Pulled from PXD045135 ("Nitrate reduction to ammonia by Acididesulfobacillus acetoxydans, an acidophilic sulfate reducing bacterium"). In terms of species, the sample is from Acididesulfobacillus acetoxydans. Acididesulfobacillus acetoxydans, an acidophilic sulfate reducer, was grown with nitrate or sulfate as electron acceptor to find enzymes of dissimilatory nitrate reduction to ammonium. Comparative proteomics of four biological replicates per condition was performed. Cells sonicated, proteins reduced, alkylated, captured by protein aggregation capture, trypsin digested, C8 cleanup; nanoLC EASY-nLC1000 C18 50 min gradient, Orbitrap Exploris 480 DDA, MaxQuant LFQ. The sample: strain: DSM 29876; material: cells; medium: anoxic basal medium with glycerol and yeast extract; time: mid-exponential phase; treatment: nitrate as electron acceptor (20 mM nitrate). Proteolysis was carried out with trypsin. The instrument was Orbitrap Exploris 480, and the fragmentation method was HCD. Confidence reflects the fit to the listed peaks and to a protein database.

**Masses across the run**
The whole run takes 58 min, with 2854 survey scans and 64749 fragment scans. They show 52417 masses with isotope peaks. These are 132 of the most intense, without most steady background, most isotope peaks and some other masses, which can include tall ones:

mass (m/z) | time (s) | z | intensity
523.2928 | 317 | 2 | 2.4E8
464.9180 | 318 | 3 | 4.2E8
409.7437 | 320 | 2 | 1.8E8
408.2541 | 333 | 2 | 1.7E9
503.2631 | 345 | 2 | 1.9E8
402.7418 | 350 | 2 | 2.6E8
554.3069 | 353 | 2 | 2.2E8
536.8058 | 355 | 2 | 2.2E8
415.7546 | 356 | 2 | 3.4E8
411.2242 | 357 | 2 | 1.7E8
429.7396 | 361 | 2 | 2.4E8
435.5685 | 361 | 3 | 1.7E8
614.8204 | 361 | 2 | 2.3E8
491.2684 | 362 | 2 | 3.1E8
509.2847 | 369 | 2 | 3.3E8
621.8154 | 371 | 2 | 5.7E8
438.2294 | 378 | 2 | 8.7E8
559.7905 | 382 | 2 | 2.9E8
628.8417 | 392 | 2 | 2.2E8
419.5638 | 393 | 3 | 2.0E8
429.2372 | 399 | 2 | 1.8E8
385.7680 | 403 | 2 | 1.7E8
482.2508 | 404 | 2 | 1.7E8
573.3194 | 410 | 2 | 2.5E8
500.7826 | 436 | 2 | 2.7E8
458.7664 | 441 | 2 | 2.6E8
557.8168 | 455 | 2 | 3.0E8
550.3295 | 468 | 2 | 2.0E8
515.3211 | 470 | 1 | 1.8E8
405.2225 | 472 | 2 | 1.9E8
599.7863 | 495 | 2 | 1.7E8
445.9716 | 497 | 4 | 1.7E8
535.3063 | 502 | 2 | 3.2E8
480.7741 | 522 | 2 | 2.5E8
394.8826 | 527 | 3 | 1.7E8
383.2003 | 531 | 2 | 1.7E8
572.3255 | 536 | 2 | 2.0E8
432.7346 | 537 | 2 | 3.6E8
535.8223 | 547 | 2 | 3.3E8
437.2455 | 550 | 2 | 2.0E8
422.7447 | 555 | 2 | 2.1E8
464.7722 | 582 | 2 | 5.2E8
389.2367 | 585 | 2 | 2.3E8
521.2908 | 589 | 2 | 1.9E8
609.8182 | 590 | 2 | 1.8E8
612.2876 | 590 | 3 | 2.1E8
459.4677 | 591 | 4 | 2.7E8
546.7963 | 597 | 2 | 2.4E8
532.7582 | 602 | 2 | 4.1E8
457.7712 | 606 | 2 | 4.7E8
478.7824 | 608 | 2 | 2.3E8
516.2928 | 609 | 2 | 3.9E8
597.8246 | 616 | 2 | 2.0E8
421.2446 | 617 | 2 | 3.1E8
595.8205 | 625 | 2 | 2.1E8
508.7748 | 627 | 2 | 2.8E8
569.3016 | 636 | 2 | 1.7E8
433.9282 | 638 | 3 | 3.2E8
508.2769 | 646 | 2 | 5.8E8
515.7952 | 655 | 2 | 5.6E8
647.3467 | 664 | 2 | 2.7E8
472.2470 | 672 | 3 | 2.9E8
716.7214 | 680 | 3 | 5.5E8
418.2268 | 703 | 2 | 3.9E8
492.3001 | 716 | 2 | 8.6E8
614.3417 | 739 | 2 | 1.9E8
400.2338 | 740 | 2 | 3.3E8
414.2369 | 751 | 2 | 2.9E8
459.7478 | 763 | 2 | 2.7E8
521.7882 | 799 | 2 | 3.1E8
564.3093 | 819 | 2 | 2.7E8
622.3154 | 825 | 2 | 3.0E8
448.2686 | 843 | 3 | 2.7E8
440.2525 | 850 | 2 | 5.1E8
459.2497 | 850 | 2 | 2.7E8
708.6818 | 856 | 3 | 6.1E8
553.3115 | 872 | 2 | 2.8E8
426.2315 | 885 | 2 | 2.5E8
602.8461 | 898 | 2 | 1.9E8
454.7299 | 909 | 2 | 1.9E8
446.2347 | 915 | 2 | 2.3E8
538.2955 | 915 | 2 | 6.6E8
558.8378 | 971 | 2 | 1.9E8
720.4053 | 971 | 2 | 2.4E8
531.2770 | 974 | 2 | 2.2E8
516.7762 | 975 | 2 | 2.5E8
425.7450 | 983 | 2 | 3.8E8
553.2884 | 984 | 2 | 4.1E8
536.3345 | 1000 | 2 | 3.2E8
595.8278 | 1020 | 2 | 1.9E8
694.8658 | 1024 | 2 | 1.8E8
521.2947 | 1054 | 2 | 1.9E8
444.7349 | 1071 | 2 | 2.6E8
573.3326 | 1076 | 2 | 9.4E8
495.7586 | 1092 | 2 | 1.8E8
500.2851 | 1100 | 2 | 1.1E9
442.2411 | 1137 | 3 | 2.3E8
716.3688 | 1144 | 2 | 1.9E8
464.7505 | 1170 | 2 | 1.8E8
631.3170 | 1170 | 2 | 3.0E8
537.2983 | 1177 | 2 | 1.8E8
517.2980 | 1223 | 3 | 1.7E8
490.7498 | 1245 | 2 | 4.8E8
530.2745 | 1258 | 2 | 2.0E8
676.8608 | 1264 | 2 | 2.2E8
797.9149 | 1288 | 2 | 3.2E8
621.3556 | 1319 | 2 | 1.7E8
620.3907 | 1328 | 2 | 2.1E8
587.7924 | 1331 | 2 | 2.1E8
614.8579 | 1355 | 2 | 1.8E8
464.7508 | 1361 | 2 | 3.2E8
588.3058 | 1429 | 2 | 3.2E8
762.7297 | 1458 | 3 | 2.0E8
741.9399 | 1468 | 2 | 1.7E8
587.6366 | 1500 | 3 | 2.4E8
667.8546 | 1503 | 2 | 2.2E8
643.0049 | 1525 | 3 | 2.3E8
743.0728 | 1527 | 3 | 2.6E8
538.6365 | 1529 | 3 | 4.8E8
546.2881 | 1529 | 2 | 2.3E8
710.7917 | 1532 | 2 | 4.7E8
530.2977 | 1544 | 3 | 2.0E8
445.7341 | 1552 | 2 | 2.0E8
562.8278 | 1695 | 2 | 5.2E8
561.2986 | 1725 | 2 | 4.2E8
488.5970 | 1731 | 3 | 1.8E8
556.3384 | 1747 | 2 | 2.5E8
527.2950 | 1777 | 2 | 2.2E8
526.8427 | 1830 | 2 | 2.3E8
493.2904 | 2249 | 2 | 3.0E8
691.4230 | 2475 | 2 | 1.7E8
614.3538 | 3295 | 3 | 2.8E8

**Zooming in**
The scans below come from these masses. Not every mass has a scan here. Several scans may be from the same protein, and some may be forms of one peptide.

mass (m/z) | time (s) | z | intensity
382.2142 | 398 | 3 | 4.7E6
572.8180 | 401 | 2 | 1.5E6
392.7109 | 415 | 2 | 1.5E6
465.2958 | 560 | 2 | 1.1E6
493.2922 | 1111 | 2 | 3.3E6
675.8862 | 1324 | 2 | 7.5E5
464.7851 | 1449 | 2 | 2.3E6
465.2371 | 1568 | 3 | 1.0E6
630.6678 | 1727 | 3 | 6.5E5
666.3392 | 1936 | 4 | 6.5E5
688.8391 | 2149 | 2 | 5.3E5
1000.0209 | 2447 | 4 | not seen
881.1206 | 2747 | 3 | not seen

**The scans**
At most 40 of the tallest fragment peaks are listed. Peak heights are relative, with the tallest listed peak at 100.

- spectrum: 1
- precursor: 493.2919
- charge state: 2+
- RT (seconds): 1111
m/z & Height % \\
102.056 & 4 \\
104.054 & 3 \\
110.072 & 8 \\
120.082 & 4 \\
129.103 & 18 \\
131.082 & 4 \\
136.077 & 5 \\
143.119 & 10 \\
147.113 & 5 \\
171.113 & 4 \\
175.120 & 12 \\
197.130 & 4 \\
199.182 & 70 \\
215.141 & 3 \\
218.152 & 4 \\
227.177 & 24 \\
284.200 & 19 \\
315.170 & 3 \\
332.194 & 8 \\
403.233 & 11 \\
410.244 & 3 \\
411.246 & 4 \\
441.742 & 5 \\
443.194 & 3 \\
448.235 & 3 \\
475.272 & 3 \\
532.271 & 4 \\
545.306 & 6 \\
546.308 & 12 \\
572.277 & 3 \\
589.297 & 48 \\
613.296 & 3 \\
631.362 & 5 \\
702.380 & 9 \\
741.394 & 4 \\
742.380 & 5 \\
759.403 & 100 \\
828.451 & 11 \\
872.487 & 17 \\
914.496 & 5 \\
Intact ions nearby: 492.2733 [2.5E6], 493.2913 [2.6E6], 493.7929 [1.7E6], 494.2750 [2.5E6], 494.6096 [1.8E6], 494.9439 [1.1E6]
Explained peaks: y1 147.11, y2 218.15, y3 332.19, y4 403.23, y5 532.27, y6 589.30, y7 702.38, y8 759.40, y9 872.49, b2 227.18, b3 284.20, y1-H2O 129.10, y3-NH3 315.17, y6-NH3 572.28, y8-H2O 741.39, y8-NH3 742.38, a2 199.18, internal LG-CO 143.12, internal LG 171.11, Imm-E 102.06
Likeliest peptide: LLGIGEANAK (99%)
Protein: Ribonuclease M5 (rnmV, A0A8S0XUZ1)

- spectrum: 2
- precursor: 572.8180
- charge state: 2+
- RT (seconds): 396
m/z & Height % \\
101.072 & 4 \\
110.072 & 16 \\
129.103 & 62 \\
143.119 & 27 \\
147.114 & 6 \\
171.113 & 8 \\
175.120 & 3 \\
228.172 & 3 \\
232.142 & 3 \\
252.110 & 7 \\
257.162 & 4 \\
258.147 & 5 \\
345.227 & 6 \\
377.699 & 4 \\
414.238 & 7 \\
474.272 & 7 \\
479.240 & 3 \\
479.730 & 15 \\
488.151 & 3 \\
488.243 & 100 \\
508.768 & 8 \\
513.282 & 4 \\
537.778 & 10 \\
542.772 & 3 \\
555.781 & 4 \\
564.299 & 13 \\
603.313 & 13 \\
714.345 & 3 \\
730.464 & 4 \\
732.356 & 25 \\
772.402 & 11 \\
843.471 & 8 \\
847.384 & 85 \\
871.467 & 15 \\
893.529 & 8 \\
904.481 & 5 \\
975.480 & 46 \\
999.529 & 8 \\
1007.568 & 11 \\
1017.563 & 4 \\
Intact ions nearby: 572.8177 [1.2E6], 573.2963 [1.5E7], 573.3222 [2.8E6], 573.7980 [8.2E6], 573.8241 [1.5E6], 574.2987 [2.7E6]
Explained peaks: y1 147.11, y6 730.46, y7 893.53, y8 1007.57, b2 252.11, y1-H2O 129.10, Imm-Q 101.07, Imm-H 110.07
Likeliest peptide: HNYVQSIRK (90%)
Protein: Peptidase C26 (DEACI_1351, A0A8S0W2I0)
Probably mixed in: AVKDEEEIGR [z=2] - b2 171.11, y1 175.12, y2 232.14, y3 345.23, b4 414.24, y4 474.27, y5 603.31, y6 732.36, y7 847.38, y8 975.48

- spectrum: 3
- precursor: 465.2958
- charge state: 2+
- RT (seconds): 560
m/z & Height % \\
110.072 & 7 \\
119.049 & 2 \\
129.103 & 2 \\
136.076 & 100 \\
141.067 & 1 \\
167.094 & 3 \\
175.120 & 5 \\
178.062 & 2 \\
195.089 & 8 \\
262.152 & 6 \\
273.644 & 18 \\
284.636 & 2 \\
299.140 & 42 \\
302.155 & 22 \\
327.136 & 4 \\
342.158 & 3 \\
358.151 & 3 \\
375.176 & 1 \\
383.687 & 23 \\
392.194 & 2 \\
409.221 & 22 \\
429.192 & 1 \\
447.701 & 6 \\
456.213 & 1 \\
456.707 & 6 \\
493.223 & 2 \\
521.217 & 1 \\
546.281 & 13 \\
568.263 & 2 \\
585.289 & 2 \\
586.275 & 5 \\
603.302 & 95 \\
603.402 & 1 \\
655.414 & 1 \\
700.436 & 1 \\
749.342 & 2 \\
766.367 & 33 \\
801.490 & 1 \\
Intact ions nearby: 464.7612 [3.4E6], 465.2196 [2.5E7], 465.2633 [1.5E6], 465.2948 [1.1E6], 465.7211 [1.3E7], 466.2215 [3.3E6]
Explained peaks: y1 175.12, y6 700.44, y7 801.49
Likeliest peptide: KTVLLAER (90%)
Protein: AP endonuclease family 2 C terminus (DEACI_3316, A0A8S0XZX6)
Probably mixed in: YYGHFSR [z=2] - y2 262.15, b2 327.14, y3 409.22, b4 521.22, y4 546.28, y5 603.30, y6 766.37

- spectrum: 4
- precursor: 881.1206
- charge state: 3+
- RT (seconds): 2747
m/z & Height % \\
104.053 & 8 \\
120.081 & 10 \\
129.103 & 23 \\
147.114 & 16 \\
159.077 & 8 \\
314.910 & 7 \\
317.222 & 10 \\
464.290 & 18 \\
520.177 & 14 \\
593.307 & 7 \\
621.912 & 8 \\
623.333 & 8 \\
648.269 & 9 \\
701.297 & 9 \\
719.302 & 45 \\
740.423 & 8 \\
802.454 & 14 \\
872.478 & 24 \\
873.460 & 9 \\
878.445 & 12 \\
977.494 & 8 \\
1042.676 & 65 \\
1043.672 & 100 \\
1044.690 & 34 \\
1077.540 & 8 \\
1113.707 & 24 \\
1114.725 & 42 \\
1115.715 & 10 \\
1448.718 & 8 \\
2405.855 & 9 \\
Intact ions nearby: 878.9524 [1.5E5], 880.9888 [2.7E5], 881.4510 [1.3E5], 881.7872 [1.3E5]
Explained peaks: no assignments
Likeliest peptide: unidentified

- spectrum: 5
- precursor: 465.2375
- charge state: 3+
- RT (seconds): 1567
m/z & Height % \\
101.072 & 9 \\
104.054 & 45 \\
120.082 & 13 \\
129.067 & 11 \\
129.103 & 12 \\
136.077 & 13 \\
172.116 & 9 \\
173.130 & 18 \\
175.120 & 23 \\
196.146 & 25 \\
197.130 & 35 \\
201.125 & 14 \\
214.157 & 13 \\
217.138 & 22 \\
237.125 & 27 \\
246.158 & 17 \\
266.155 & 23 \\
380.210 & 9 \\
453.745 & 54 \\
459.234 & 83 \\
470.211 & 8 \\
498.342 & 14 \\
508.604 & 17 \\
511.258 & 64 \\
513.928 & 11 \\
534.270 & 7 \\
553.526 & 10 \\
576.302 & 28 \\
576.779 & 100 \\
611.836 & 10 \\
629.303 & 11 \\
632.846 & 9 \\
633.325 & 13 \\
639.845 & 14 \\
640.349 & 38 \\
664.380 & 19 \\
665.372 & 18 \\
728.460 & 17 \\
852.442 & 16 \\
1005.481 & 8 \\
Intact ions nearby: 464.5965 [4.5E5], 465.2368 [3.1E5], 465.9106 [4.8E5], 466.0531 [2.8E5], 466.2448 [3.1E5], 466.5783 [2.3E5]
Explained peaks: y1 175.12, y2 246.16, y4 2+ 266.16, y6 2+ 380.21, y7 2+ 453.75, y8 2+ 511.26, y9 2+ 576.78, y10 2+ 633.33, y5-NH3 629.30, b4-H2O 470.21, a1 101.07, a2 214.16, precursor-H2O 3+ 459.23, Imm-M 104.05, Imm-F 120.08
Likeliest peptide: QIMDFIDREAR (99%)
Protein: Metallophosphoesterase (DEACI_0365, A0A8S0X6F9)

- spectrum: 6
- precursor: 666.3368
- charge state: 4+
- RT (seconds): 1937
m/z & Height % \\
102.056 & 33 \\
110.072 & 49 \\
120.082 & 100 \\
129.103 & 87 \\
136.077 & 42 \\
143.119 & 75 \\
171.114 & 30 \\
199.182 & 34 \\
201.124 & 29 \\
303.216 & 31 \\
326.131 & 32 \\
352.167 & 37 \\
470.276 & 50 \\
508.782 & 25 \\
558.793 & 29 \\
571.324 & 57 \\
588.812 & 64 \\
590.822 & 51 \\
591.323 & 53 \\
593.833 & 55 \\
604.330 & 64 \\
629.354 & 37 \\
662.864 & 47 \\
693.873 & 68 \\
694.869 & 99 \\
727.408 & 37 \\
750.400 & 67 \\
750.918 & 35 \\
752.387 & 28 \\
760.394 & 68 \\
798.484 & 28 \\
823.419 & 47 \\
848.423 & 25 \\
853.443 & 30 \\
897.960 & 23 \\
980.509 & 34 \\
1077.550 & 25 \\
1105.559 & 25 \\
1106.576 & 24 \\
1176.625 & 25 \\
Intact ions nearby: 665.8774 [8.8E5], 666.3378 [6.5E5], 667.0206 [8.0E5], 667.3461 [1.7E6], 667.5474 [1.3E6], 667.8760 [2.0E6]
Explained peaks: y2 303.22, y7 760.39, y10 2+ 508.78, y12 2+ 593.83, y13 2+ 629.35, y14 2+ 693.87, y15 2+ 750.40, Imm-E 102.06, Imm-F 120.08
Likeliest peptide: AGEQVFGMDDLIEAGLAGKPSSADKR (90%)
Protein: Ribonuclease M5 (rnmV, A0A8S0XUZ1)
Probably mixed in: MGHIELAAPVSHIWYFK [z=3] - b3 326.13, b8 823.42, y7 980.51, b11 1106.58, y9 1176.63

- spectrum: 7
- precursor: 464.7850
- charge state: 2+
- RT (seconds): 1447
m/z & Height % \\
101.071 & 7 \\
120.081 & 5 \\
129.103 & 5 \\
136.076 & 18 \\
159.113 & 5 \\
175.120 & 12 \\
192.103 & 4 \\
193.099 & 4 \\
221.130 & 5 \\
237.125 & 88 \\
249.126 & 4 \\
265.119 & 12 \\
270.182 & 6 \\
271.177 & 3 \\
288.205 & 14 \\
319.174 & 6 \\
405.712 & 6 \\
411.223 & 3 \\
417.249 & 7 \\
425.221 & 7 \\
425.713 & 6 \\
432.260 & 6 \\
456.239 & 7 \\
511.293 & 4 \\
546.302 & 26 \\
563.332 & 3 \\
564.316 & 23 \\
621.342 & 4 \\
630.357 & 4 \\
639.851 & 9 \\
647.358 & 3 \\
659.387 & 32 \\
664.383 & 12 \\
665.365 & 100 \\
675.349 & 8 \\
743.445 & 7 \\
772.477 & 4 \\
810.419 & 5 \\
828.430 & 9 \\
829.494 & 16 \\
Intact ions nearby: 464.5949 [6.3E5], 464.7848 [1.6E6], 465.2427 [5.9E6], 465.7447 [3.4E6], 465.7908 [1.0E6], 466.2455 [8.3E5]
Explained peaks: y1 175.12, y3 319.17, y4 432.26, y5 546.30, y6 659.39, y7 772.48, y8 829.49, b3 270.18, a2 129.10
Likeliest peptide: VGILNLSGR (99%)
Protein: Metallophosphoesterase (DEACI_0365, A0A8S0X6F9)
Probably mixed in: TYTFELR [z=2] - b2 265.12, y2 288.21, y3 417.25, y4 564.32, y5 665.37, y6 828.43

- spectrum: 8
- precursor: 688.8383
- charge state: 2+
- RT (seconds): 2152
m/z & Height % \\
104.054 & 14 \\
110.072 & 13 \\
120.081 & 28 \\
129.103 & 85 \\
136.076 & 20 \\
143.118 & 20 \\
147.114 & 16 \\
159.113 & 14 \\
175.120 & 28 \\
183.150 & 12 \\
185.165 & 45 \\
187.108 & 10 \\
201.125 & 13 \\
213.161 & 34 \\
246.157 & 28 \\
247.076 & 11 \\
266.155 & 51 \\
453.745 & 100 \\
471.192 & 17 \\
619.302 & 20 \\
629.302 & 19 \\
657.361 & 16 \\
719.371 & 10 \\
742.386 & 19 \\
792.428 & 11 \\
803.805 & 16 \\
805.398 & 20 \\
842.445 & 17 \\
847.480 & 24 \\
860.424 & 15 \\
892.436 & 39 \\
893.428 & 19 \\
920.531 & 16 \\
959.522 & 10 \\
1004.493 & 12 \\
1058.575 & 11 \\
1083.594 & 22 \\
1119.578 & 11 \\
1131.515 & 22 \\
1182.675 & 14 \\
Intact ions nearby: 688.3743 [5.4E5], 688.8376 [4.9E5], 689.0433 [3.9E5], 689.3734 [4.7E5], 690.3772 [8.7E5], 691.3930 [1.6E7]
Relative to scan 5, the neutral mass is about 17.03 Da lighter. The peaks in common include that scan's y1, y2 and y7 2+.
Explained peaks: y1 175.12, y2 246.16, y7 2+ 453.75, b4 471.19, b9 1131.52, y5-NH3 629.30, y6-NH3 742.39, Imm-M 104.05, Imm-F 120.08
Likeliest peptide: [-17.0265]-QIMDFIDREAR (90%)
Protein: Metallophosphoesterase (DEACI_0365, A0A8S0X6F9)

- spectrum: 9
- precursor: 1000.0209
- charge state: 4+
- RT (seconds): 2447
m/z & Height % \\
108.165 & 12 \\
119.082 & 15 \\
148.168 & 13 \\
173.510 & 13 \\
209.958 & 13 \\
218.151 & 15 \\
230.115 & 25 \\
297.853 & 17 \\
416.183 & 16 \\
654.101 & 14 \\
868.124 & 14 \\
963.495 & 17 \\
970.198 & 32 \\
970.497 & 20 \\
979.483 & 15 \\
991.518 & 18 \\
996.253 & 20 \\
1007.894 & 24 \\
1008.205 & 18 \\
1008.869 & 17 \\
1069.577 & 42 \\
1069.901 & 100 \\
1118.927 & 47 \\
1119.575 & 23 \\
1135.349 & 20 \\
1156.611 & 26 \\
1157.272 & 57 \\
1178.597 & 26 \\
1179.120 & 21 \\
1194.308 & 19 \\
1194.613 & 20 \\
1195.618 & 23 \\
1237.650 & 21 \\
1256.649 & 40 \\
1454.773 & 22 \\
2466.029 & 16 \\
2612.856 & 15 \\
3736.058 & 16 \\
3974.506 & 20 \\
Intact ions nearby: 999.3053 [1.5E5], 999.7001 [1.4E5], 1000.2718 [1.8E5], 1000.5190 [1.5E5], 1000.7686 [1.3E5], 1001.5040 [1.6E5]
Explained peaks: no assignments
Likeliest peptide: unidentified

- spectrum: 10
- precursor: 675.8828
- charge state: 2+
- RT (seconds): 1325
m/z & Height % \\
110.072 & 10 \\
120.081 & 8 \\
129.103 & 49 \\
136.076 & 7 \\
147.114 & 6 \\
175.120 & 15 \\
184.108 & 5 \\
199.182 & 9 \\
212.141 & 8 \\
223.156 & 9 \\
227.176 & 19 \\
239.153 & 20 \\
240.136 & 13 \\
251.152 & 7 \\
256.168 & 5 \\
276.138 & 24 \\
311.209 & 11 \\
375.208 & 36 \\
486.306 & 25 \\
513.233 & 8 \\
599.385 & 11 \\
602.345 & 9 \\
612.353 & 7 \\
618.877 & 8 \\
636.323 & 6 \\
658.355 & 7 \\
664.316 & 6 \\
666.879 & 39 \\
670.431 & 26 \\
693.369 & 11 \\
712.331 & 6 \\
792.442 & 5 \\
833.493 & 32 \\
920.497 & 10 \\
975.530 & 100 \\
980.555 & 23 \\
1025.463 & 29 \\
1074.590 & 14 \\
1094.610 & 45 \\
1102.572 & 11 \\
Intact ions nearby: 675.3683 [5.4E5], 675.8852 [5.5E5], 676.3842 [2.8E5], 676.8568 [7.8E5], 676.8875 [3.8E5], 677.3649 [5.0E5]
Explained peaks: y1 175.12, y4 486.31, y5 599.39, y6 670.43, y7 833.49, y8 980.56, y9 1094.61, b2-H2O 239.15, b2-NH3 240.14, b5-NH3 664.32, precursor-H2O 2+ 666.88, Imm-F 120.08, Imm-Y 136.08
Likeliest peptide: QKNFYALPITR (99%)
Protein: 2-oxoacid:ferredoxin oxidoreductase, gamma subunit (DEACI_2107, A0A8S0X589)

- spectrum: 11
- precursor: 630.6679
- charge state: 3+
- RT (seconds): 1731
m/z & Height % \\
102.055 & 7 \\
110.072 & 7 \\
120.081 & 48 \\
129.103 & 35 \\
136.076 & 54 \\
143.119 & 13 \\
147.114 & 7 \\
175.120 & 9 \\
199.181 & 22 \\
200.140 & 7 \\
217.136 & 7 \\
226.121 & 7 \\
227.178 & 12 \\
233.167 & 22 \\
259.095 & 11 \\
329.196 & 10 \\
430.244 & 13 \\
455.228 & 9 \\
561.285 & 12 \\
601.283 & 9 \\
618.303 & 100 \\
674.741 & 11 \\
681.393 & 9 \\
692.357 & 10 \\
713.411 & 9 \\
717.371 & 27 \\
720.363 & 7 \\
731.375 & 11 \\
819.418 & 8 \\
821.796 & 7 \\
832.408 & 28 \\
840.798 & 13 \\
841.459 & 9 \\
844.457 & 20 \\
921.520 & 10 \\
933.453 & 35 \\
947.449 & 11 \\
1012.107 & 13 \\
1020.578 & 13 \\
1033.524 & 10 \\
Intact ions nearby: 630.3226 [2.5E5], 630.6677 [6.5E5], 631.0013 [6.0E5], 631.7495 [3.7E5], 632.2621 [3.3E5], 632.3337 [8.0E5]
Explained peaks: y1 175.12, y3 329.20, y4 430.24, y5 561.29, y6 618.30, y7 717.37, y8 832.41, y9 933.45, b2 227.18, b7 681.39, b8 844.46, y6-NH3 601.28, a2 199.18, internal PQ 226.12, internal PQGTA 455.23, Imm-Y 136.08
Likeliest peptide: ILPQGTAYITDVGMTGPR (99%)
Protein: Metallophosphoesterase (DEACI_0365, A0A8S0X6F9)

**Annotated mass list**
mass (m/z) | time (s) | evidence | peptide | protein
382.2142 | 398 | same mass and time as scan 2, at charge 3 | HNYVQSIRK | Peptidase C26 (A0A8S0W2I0)
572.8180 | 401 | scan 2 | HNYVQSIRK | Peptidase C26 (A0A8S0W2I0)
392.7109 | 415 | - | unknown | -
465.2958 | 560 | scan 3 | KTVLLAER | AP endonuclease family 2 C terminus (A0A8S0XZX6)
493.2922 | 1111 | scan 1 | LLGIGEANAK | rnmV
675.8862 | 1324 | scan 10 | QKNFYALPITR | 2-oxoacid:ferredoxin oxidoreductase, gamma subunit (A0A8S0X589)
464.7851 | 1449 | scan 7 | VGILNLSGR | Metallophosphoesterase (A0A8S0X6F9)
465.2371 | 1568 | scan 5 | QIMDFIDREAR | Metallophosphoesterase (A0A8S0X6F9)
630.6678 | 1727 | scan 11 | ILPQGTAYITDVGMTGPR | Metallophosphoesterase (A0A8S0X6F9)
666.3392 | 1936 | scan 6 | AGEQVFGMDDLIEAGLAGKPSSADKR | rnmV
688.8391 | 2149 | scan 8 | [-17.0265]-QIMDFIDREAR | Metallophosphoesterase (A0A8S0X6F9)
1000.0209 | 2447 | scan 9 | unknown | -
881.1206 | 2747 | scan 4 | unknown | -

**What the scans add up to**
- Scans 1 and 6: 2 peptides of Ribonuclease M5 (rnmV, A0A8S0XUZ1). These scans cover residues 117-142 and 148-157 of its 211 residues.
- Scans 5, 7, 8 and 11: 3 peptides of Metallophosphoesterase (DEACI_0365, A0A8S0X6F9). These scans cover residues 74-84, 110-118 and 185-202 of its 259 residues.